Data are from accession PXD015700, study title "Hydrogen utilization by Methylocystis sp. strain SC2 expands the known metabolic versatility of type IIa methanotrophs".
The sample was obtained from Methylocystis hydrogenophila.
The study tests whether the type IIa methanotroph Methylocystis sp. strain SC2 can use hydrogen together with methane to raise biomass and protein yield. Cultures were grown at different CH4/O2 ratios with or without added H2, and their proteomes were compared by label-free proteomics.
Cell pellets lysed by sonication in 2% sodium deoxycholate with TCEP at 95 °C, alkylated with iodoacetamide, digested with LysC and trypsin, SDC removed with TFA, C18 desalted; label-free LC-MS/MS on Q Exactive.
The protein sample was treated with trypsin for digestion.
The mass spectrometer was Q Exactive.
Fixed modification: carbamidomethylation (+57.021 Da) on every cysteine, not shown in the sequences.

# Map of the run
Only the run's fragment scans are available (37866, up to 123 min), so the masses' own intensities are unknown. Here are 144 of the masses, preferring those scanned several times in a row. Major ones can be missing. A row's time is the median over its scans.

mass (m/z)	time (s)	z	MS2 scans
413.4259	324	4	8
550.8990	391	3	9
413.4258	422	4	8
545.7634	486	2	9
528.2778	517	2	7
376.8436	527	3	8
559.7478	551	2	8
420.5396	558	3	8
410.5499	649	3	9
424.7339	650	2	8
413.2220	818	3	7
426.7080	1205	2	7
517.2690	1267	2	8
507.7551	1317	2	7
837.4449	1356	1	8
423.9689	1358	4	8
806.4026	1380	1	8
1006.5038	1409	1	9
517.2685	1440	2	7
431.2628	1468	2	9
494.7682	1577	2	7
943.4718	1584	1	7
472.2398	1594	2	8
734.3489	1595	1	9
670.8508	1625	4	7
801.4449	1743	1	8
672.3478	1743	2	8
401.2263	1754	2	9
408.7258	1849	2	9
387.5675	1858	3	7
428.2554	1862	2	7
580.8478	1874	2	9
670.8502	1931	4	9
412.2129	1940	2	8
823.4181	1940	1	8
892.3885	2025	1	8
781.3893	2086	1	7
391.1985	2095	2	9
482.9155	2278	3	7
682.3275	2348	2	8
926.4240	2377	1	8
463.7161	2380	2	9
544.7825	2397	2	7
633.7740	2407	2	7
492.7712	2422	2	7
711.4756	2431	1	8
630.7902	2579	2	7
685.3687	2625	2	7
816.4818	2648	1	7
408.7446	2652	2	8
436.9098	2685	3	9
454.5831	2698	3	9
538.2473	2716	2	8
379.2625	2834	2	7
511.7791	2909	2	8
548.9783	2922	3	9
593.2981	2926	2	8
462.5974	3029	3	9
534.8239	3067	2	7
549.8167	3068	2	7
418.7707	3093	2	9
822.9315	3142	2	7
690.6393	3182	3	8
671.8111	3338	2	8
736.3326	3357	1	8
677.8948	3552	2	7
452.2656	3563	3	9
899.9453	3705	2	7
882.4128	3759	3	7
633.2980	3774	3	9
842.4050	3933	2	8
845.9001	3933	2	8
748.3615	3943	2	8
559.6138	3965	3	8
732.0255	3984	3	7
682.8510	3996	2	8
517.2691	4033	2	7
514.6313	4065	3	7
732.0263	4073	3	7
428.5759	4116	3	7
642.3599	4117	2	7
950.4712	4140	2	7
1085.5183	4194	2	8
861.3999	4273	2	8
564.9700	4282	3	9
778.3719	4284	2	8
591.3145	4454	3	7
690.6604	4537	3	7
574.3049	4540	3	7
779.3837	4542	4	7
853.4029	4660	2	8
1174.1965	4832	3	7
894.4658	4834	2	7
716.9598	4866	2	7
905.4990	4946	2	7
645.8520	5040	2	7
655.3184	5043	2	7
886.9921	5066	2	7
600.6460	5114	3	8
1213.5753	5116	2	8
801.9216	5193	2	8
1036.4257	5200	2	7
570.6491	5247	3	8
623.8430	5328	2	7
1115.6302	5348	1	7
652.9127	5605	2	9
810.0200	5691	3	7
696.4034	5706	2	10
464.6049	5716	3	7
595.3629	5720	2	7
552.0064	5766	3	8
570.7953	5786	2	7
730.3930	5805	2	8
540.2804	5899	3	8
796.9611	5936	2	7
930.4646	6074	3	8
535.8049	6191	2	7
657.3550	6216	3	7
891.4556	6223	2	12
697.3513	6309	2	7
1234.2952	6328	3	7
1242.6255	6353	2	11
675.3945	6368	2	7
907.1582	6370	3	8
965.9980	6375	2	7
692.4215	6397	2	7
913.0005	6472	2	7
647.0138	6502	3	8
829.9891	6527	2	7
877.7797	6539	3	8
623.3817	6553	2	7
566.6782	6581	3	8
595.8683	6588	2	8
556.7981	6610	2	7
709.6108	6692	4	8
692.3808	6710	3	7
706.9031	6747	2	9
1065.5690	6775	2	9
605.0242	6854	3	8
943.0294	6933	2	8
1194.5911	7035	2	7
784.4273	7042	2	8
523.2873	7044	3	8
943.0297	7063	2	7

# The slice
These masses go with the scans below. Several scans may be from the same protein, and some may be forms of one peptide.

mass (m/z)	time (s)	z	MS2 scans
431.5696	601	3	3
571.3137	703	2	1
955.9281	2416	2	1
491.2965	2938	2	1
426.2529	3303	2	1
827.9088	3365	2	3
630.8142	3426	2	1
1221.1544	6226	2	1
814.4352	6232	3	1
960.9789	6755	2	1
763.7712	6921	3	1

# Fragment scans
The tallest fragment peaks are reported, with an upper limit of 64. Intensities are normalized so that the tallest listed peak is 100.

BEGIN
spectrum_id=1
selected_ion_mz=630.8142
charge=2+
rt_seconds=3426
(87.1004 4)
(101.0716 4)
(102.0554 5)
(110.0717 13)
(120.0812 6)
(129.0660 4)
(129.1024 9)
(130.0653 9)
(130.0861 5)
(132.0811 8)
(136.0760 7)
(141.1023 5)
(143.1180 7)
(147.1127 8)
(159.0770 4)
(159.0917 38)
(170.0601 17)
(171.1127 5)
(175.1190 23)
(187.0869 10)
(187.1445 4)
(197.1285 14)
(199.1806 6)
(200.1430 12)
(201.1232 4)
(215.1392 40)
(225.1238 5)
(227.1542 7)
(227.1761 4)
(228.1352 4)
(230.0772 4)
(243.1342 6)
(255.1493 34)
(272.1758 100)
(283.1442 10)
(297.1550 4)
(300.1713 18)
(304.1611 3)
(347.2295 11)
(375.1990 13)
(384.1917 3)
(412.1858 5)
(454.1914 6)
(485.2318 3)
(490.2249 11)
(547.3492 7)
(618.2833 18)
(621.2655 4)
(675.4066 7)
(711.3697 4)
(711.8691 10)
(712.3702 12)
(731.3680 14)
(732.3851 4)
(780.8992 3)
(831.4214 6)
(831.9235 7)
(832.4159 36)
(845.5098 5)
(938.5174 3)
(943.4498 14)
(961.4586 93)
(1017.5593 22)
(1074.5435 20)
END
Assigned peaks: 175.1190 is y1, 304.1611 is y2, 375.1990 is y3, 490.2249 is y4, 618.2833 is y5, 731.3680 is y6, 832.4159 is y7, 961.4586 is y8, 1074.5435 is y9, 300.1713 is b2, 943.4498 is y8-H2O, 272.1758 is a2, 187.1445 is int(TL-CO), 197.1285 is int(TL-H2O), 215.1392 is int(TL), 225.1238 is int(IE-H2O), 243.1342 is int(IE), 101.0716 is imm(Q), 102.0554 is imm(E), 159.0917 is imm(W)
Top hit: WIETLQDAER (99%)
From: Cation:proton antiporter (F7D13_05560, A0ABX6EFG1, Methylocystis rosea)

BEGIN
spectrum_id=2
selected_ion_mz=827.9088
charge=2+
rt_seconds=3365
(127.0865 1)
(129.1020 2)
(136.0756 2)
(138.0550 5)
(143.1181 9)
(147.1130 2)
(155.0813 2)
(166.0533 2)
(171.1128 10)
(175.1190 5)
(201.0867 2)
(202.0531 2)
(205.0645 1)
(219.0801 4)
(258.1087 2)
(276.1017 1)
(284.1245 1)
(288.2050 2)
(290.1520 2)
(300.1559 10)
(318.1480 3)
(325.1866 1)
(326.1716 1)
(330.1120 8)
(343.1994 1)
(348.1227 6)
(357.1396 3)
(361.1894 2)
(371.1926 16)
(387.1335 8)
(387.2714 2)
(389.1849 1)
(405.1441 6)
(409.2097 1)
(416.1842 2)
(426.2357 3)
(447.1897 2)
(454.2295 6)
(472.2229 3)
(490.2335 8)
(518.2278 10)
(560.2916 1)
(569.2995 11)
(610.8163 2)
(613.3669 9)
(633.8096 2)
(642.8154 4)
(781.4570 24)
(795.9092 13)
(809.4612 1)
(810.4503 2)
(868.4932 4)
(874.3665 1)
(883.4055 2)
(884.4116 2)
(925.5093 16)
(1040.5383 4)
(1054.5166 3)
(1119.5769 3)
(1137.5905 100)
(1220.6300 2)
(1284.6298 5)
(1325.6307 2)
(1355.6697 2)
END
Assigned peaks: 175.1190 is y1, 288.2050 is y2, 387.2714 is y3, 613.3669 is y5, 781.4570 is y7, 868.4932 is y8, 925.5093 is y9, 1040.5383 is y10, 1137.5905 is y11, 569.2995 is y11++, 1284.6298 is y12, 642.8154 is y12++, 1355.6697 is y13, 171.1128 is b2, 300.1559 is b3, 371.1926 is b4, 518.2278 is b5, 874.3665 is b9, 426.2357 is y8-NH3++, 1119.5769 is y11-H2O, 560.2916 is y11-H2O++, 1220.6300 is y12-CH4SO, 610.8163 is y12-CH4SO++, 633.8096 is y12-H2O++, 454.2295 is b5-CH4SO, 143.1181 is a2, 343.1994 is a4, 490.2335 is a5, 795.9092 is parent-CH4SO++, 201.0867 is int(EA), 219.0801 is int(AM(ox)), 326.1716 is int(PQ(deam)V), 330.1120 is int(EAM(ox)-H2O), 348.1227 is int(EAM(ox)), 357.1396 is int(PDGS)
Top hit: GIEAM(ox)PDGSPAPQ(deam)VLR (98%)
From: DUF2147 domain-containing protein (EHO51_02095, A0A3G8M1R7, Methylocystis rosea)

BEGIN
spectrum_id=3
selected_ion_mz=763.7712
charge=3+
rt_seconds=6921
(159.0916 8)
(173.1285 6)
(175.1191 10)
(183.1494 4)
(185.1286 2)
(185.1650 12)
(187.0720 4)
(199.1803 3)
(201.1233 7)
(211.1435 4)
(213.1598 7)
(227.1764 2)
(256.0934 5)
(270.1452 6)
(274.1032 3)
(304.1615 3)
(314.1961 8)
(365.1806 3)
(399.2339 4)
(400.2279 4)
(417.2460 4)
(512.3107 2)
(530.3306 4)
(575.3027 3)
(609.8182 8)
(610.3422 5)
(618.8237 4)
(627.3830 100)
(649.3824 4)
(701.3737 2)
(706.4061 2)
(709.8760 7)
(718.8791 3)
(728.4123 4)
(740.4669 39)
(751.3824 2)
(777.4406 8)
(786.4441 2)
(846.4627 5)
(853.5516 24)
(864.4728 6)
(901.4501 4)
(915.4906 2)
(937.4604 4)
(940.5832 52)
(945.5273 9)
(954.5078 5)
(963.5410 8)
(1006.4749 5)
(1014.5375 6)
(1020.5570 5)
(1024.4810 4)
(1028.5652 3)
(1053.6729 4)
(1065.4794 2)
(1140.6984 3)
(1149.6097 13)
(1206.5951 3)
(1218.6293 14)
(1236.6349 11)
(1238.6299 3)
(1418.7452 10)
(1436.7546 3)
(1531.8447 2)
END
Assigned peaks: none made
Top hit: no confident match

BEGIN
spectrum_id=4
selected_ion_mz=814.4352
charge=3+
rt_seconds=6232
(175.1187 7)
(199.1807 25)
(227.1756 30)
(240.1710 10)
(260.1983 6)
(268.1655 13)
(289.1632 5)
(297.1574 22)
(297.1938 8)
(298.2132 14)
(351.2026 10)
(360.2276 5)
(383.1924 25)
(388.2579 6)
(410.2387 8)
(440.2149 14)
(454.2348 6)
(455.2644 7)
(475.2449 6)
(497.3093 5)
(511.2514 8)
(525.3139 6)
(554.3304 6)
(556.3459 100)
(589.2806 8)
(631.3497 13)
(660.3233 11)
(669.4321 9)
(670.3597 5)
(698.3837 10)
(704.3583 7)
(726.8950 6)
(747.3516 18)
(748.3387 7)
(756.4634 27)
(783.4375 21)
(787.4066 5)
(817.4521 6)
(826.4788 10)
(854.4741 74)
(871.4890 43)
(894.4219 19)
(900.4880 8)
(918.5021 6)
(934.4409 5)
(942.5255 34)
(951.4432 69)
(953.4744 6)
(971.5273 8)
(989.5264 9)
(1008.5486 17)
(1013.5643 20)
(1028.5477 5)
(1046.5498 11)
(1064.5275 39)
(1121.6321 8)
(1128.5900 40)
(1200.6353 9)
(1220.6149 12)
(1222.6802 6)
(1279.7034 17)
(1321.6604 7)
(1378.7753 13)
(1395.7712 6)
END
Assigned peaks: 260.1983 is y2, 388.2579 is y3, 556.3459 is y5, 669.4321 is y6, 756.4634 is y7, 871.4890 is y8, 1128.5900 is y11, 1395.7712 is y14, 698.3837 is y14++, 726.8950 is y15++, 227.1756 is b2, 298.2132 is b3, 704.3583 is b7, 817.4521 is b8, 918.5021 is b9, 989.5264 is b10, 1046.5498 is b11, 1200.6353 is b13, 854.4741 is y8-NH3, 900.4880 is b9-H2O, 971.5273 is b10-H2O, 1028.5477 is b11-H2O, 199.1807 is a2, 268.1655 is int(PGI), 297.1574 is int(PAQ), 410.2387 is int(LPAQ)
Top hit: ILAFGDSLTAGPGIGAEDSLPAQLK (98%)
From: Arylesterase (F7D13_00140, A0ABX6EC45, Methylocystis rosea)

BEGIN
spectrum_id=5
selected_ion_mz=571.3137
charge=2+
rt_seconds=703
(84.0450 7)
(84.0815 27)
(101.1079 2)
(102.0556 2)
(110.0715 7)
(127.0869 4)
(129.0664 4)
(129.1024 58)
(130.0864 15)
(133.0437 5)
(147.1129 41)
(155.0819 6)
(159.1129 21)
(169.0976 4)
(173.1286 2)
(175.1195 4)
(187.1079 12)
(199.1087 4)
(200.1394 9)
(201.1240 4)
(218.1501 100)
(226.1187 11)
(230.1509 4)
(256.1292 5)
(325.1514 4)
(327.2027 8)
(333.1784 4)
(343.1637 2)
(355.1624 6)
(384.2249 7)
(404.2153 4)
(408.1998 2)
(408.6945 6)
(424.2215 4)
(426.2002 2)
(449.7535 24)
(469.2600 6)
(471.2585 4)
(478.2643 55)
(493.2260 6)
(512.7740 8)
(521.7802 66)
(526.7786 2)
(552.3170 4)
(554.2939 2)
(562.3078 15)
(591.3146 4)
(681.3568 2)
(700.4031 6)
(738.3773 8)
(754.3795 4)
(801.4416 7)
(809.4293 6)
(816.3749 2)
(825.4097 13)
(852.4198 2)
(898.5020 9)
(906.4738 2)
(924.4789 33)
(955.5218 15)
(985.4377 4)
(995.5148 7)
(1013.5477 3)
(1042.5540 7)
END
Assigned peaks: 147.1129 is y1, 218.1501 is y2, 333.1784 is y3, 404.2153 is y4, 700.4031 is y7, 801.4416 is y8, 898.5020 is y9, 449.7535 is y9++, 955.5218 is y10, 478.2643 is y10++, 1042.5540 is y11, 521.7802 is y11++, 187.1079 is b2, 924.4789 is b10, 995.5148 is b11, 129.1024 is y1-H2O, 130.0864 is y1-NH3, 200.1394 is y2-H2O, 201.1240 is y2-NH3, 554.2939 is y6-H2O, 469.2600 is y10-H2O++, 512.7740 is y11-H2O++, 169.0976 is b2-H2O, 226.1187 is b3-H2O, 424.2215 is b5-H2O, 552.3170 is b6-H2O, 906.4738 is b10-H2O, 159.1129 is a2, 562.3078 is parent-H2O++, 127.0869 is int(GP-CO), 155.0819 is int(GP), 199.1087 is int(PT), 230.1509 is int(TK), 256.1292 is int(GPT), 327.2027 is int(PTK), 343.1637 is int(SGPT), 355.1624 is int(PAAD), 384.2249 is int(GPTK), 426.2002 is int(PAADA), 84.0815 is imm(K-NH3), 101.1079 is imm(K)
Top hit: VSGPTKPAADAK (99%)
From: DUF2147 domain-containing protein (EHO51_02095, A0A3G8M1R7, Methylocystis rosea)

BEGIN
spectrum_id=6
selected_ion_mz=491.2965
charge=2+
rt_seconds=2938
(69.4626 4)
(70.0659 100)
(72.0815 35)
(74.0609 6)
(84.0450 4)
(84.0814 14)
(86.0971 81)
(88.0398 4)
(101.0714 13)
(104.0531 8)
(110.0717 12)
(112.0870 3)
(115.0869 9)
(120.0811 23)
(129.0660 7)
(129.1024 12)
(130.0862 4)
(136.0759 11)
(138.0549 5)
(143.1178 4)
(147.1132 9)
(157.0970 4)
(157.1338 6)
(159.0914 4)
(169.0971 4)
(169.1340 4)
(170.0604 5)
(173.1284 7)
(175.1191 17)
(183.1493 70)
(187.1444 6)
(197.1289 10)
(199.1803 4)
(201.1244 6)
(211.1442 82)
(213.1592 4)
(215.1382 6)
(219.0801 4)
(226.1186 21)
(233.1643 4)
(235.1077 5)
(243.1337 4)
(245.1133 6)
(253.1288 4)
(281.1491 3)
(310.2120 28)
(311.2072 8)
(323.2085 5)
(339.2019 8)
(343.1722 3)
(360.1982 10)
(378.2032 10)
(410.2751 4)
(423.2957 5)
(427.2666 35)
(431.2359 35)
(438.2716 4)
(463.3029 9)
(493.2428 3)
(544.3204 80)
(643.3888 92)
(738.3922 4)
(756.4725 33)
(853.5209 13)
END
Assigned peaks: 175.1191 is y1, 360.1982 is y3, 431.2359 is y4, 544.3204 is y5, 643.3888 is y6, 756.4725 is y7, 853.5209 is y8, 427.2666 is y8++, 129.0660 is b2, 226.1186 is b3, 339.2019 is b4, 438.2716 is b5, 343.1722 is y3-NH3, 101.0714 is a2, 311.2072 is a4, 410.2751 is a5, 169.0971 is int(AP), 183.1493 is int(PL-CO), 211.1442 is int(PL), 213.1592 is int(LV), 310.2120 is int(PLV), 423.2957 is int(PLVL), 70.0659 is imm(P), 72.0815 is imm(V), 86.0971 is imm(L/I), 112.0870 is imm(R-NH3)
Top hit: GAPLVLANAR (99%)
From: 3-deoxy-D-manno-octulosonic acid transferase (EHO51_05315, A0A3G8M4G8, Methylocystis rosea)

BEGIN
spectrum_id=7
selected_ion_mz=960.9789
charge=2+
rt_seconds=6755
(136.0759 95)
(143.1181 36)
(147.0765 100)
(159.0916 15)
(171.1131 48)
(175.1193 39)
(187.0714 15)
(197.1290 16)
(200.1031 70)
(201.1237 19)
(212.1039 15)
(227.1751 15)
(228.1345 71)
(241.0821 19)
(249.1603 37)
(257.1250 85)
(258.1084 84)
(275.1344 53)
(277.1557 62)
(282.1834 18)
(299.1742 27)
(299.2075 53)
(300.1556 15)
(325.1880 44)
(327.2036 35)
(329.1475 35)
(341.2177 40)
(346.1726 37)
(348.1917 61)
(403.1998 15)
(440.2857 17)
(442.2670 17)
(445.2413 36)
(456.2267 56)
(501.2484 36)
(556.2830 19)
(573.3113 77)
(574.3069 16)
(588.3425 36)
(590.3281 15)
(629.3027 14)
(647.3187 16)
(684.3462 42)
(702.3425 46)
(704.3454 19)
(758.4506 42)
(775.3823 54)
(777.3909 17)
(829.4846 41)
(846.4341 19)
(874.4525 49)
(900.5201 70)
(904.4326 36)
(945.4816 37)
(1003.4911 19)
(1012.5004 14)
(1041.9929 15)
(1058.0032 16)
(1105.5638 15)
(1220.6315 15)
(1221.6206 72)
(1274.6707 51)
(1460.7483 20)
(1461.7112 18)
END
Assigned peaks: 147.0765 is y1, 275.1344 is y2, 346.1726 is y3, 445.2413 is y4, 647.3187 is y6, 775.3823 is y7, 171.1131 is b2, 403.1998 is b4, 573.3113 is b6, 702.3425 is b7, 257.1250 is y2-H2O, 258.1084 is y2-NH3, 329.1475 is y3-NH3, 456.2267 is b5-H2O, 684.3462 is b7-H2O, 143.1181 is a2, 299.1742 is int(VAQ), 300.1556 is int(AVE), 348.1917 is int(YLA), 704.3454 is int(PYLAQM), 136.0759 is imm(Y)
Top hit: GIMTAVEPYLAQMAVAQQ (99%)
From: 3-deoxy-D-manno-octulosonic acid transferase (EHO51_05315, A0A3G8M4G8, Methylocystis rosea)

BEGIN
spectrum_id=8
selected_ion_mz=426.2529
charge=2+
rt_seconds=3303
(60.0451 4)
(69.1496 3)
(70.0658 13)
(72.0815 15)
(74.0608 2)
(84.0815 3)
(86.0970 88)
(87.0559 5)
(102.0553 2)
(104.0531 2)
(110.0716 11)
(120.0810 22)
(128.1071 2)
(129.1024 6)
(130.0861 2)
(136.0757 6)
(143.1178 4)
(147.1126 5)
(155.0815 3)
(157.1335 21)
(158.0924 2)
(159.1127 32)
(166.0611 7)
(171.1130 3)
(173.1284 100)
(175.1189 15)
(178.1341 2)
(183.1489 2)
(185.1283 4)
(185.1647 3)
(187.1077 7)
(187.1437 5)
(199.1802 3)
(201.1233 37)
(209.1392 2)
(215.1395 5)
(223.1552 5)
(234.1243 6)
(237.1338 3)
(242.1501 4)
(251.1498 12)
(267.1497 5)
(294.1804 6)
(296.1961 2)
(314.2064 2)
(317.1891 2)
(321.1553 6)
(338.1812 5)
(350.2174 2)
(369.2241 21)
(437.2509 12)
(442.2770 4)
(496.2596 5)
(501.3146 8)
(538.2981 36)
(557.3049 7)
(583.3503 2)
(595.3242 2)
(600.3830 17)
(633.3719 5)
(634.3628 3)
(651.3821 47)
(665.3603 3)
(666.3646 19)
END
Assigned peaks: 175.1189 is y1, 338.1812 is y2, 437.2509 is y3, 538.2981 is y4, 651.3821 is y5, 201.1233 is b2, 314.2064 is b3, 158.0924 is y1-NH3, 321.1553 is y2-NH3, 633.3719 is y5-H2O, 317.1891 is y5-H2O++, 296.1961 is b3-H2O, 60.0451 is a1, 173.1284 is a2, 187.1437 is int(LT-CO), 215.1395 is int(LT), 72.0815 is imm(V), 74.0608 is imm(T), 86.0970 is imm(L/I), 136.0757 is imm(Y)
Top hit: SLLTVYR (98%)
From: 3-deoxy-D-manno-octulosonic acid transferase (EHO51_05315, A0A3G8M4G8, Methylocystis rosea)

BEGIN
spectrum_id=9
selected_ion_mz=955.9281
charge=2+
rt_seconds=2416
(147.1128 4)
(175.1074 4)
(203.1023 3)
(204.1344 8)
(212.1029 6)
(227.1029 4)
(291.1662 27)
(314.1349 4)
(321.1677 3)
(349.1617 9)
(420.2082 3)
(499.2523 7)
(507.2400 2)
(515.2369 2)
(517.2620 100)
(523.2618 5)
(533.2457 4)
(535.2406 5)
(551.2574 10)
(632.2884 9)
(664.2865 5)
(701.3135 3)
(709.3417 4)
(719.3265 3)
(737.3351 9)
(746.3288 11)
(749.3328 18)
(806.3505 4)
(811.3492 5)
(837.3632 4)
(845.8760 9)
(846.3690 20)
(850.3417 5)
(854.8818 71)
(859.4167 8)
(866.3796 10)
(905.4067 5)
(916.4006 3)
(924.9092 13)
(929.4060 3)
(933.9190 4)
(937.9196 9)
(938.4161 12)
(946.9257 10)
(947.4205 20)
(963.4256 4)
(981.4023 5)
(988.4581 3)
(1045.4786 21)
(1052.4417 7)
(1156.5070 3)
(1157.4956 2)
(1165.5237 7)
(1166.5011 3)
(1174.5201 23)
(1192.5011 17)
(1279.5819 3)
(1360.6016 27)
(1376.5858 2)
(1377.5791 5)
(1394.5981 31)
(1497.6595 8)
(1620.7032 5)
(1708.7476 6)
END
Assigned peaks: 147.1128 is y1, 204.1344 is y2, 291.1662 is y3, 420.2082 is y4, 517.2620 is y5, 632.2884 is y6, 746.3288 is y7, 859.4167 is y8, 988.4581 is y9, 1045.4786 is y10, 1174.5201 is y11, 1360.6016 is y12, 1497.6595 is y13, 749.3328 is y13++, 806.3505 is y14++, 1708.7476 is y15, 854.8818 is y15++, 905.4067 is y16++, 203.1023 is b2, 551.2574 is b5, 737.3351 is b6, 866.3796 is b7, 1052.4417 is b9, 1165.5237 is b10, 1394.5981 is b12, 1620.7032 is b14, 499.2523 is y5-H2O, 1156.5070 is y11-H2O, 1157.4956 is y11-NH3, 845.8760 is y15-H2O++, 846.3690 is y15-NH3++, 533.2457 is b5-H2O, 719.3265 is b6-H2O, 1376.5858 is b12-H2O, 1377.5791 is b12-NH3, 175.1074 is a2, 523.2618 is a5, 709.3417 is a6, 946.9257 is parent-H2O++, 947.4205 is parent-NH3++, 212.1029 is int(PN), 227.1029 is int(PE), 314.1349 is int(PES), 349.1617 is int(PNH), 535.2406 is int(PNHW), 664.2865 is int(PNHWE)
Top hit: TTPNHWEGEINDPESGK (99%)
From: DUF2147 domain-containing protein (EHO51_02095, A0A3G8M1R7, Methylocystis rosea)

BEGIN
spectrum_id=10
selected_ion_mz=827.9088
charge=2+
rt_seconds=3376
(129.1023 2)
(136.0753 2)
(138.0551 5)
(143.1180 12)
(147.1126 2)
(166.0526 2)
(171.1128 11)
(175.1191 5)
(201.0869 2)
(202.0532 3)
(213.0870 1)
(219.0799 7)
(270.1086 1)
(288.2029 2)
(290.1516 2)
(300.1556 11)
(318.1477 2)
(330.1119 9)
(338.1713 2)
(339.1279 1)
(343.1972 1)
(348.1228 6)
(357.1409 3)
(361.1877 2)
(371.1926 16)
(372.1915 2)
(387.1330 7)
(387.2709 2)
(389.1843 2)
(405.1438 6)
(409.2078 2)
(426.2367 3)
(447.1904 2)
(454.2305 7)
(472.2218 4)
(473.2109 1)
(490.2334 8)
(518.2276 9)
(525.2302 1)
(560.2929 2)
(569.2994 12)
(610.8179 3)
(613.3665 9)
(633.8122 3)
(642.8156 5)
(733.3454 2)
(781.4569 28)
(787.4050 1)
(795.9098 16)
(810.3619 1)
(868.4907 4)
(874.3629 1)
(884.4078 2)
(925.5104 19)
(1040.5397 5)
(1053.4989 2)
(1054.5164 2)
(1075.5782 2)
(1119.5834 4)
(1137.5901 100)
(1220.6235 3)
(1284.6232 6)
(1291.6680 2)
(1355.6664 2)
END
Same precursor as scan 2 and at about the same time. Shared peaks include that scan's y8, y9, y10, y11, y11++, y12, y12++ and y13.
Assigned peaks: 175.1191 is y1, 288.2029 is y2, 387.2709 is y3, 613.3665 is y5, 781.4569 is y7, 868.4907 is y8, 925.5104 is y9, 1040.5397 is y10, 1137.5901 is y11, 569.2994 is y11++, 1284.6232 is y12, 642.8156 is y12++, 1355.6664 is y13, 171.1128 is b2, 300.1556 is b3, 371.1926 is b4, 518.2276 is b5, 874.3629 is b9, 426.2367 is y8-NH3++, 1119.5834 is y11-H2O, 560.2929 is y11-H2O++, 1220.6235 is y12-CH4SO, 610.8179 is y12-CH4SO++, 633.8122 is y12-H2O++, 1291.6680 is y13-CH4SO, 454.2305 is b5-CH4SO, 810.3619 is b9-CH4SO, 143.1180 is a2, 343.1972 is a4, 490.2334 is a5, 795.9098 is parent-CH4SO++, 201.0869 is int(EA), 213.0870 is int(PD), 219.0799 is int(AM(ox)), 270.1086 is int(PDG), 330.1119 is int(EAM(ox)-H2O), 348.1228 is int(EAM(ox)), 357.1409 is int(PDGS), 525.2302 is int(PDGSPA)
Top hit: GIEAM(ox)PDGSPAPQ(deam)VLR (98%)
From: DUF2147 domain-containing protein (EHO51_02095, A0A3G8M1R7, Methylocystis rosea)

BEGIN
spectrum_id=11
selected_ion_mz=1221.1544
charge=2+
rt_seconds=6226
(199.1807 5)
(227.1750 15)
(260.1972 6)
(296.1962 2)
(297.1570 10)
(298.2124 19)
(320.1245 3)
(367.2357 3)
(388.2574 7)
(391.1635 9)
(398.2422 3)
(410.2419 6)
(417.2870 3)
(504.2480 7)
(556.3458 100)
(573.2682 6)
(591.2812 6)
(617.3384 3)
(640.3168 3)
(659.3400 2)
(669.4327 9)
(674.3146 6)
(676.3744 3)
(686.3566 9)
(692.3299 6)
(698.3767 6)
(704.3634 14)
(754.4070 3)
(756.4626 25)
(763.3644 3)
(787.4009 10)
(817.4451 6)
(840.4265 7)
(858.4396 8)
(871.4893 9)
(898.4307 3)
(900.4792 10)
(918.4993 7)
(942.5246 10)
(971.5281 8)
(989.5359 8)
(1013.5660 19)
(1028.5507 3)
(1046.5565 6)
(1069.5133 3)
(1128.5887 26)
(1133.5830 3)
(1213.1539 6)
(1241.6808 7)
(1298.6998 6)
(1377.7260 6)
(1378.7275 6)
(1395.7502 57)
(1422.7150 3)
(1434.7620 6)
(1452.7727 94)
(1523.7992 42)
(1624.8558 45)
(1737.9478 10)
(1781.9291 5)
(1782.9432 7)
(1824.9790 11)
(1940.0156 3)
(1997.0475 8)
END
The same neutral mass as scan 4, at another charge and at about the same time. Recurring here: scan 4's y3, y5, y6, y7, y8, y11, y14 and y14++.
Assigned peaks: 260.1972 is y2, 388.2574 is y3, 556.3458 is y5, 669.4327 is y6, 756.4626 is y7, 871.4893 is y8, 1128.5887 is y11, 1241.6808 is y12, 1298.6998 is y13, 1395.7502 is y14, 698.3767 is y14++, 1452.7727 is y15, 1523.7992 is y16, 1624.8558 is y17, 1737.9478 is y18, 1824.9790 is y19, 1940.0156 is y20, 1997.0475 is y21, 227.1750 is b2, 298.2124 is b3, 617.3384 is b6, 704.3634 is b7, 817.4451 is b8, 918.4993 is b9, 989.5359 is b10, 1046.5565 is b11, 1377.7260 is y14-H2O, 1378.7275 is y14-NH3, 1434.7620 is y15-H2O, 686.3566 is b7-H2O, 900.4792 is b9-H2O, 971.5281 is b10-H2O, 1028.5507 is b11-H2O, 199.1807 is a2, 297.1570 is int(PAQ), 320.1245 is int(FGD), 391.1635 is int(AFGD), 410.2419 is int(LPAQ)
Top hit: ILAFGDSLTAGPGIGAEDSLPAQLK (98%)
From: Arylesterase (F7D13_00140, A0ABX6EC45, Methylocystis rosea)

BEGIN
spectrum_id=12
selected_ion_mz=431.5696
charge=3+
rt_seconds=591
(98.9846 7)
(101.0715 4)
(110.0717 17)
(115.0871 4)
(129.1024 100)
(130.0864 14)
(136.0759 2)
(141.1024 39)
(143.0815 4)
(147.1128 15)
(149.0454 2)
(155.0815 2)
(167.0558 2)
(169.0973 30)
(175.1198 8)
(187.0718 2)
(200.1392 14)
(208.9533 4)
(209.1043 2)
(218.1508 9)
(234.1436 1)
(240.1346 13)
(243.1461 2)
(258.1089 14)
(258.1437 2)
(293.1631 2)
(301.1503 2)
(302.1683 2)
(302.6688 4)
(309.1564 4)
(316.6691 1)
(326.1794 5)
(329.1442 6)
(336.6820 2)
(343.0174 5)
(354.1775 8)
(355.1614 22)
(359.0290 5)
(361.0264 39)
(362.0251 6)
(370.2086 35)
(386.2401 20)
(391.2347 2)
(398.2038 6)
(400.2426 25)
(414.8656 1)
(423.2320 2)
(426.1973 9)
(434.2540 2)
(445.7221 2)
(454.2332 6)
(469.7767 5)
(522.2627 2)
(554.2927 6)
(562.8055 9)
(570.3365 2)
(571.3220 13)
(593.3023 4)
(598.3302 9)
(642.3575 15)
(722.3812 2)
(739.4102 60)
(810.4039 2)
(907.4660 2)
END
Assigned peaks: 147.1128 is y1, 218.1508 is y2, 386.2401 is y4, 571.3220 is y6, 642.3575 is y7, 739.4102 is y8, 370.2086 is y8++, 434.2540 is y9++, 469.7767 is y10++, 562.8055 is y12++, 598.3302 is y13++, 169.0973 is b2, 240.1346 is b3, 355.1614 is b4, 426.1973 is b5, 554.2927 is b6, 326.1794 is b7++, 722.3812 is b8, 907.4660 is b10, 454.2332 is b10++, 129.1024 is y1-H2O, 130.0864 is y1-NH3, 200.1392 is y2-H2O, 445.7221 is b10-NH3++, 141.1024 is a2, 398.2038 is a5, 115.0871 is int(AA-CO), 143.0815 is int(AA), 187.0718 is int(AD), 258.1089 is int(AAD), 329.1442 is int(AADA), 354.1775 is int(PAGQ), 101.0715 is imm(Q)
Top hit: PAADAKPAGQPAAK (99%)
From: DUF2147 domain-containing protein (EHO51_02095, A0A3G8M1R7, Methylocystis rosea)

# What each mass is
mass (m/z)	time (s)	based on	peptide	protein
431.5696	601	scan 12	PAADAKPAGQPAAK	DUF2147 domain-containing protein (A0A3G8M1R7)
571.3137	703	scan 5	VSGPTKPAADAK	DUF2147 domain-containing protein (A0A3G8M1R7)
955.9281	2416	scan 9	TTPNHWEGEINDPESGK	DUF2147 domain-containing protein (A0A3G8M1R7)
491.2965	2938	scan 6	GAPLVLANAR	3-deoxy-D-manno-octulosonic acid transferase (A0A3G8M4G8)
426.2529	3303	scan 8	SLLTVYR	3-deoxy-D-manno-octulosonic acid transferase (A0A3G8M4G8)
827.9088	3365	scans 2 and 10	GIEAM(ox)PDGSPAPQ(deam)VLR	DUF2147 domain-containing protein (A0A3G8M1R7)
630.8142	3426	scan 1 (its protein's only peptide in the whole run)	WIETLQDAER	Cation:proton antiporter (A0ABX6EFG1) (rests on one peptide)
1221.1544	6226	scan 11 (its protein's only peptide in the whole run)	ILAFGDSLTAGPGIGAEDSLPAQLK	Arylesterase (A0ABX6EC45) (rests on one peptide)
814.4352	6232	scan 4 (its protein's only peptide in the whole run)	ILAFGDSLTAGPGIGAEDSLPAQLK	Arylesterase (A0ABX6EC45) (rests on one peptide)
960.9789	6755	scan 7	GIMTAVEPYLAQMAVAQQ	3-deoxy-D-manno-octulosonic acid transferase (A0A3G8M4G8)
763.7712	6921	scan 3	unknown	-

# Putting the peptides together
- Scans 2, 5, 9, 10 and 12: 4 peptides of DUF2147 domain-containing protein (EHO51_02095, A0A3G8M1R7, Methylocystis rosea). These scans cover residues 53-68, 73-89 and 122-141 of its 188 residues.
- Scans 6, 7 and 8: 3 peptides of 3-deoxy-D-manno-octulosonic acid transferase (EHO51_05315, A0A3G8M4G8, Methylocystis rosea). These scans cover residues 2-8, 145-154 and 408-425 of its 425 residues.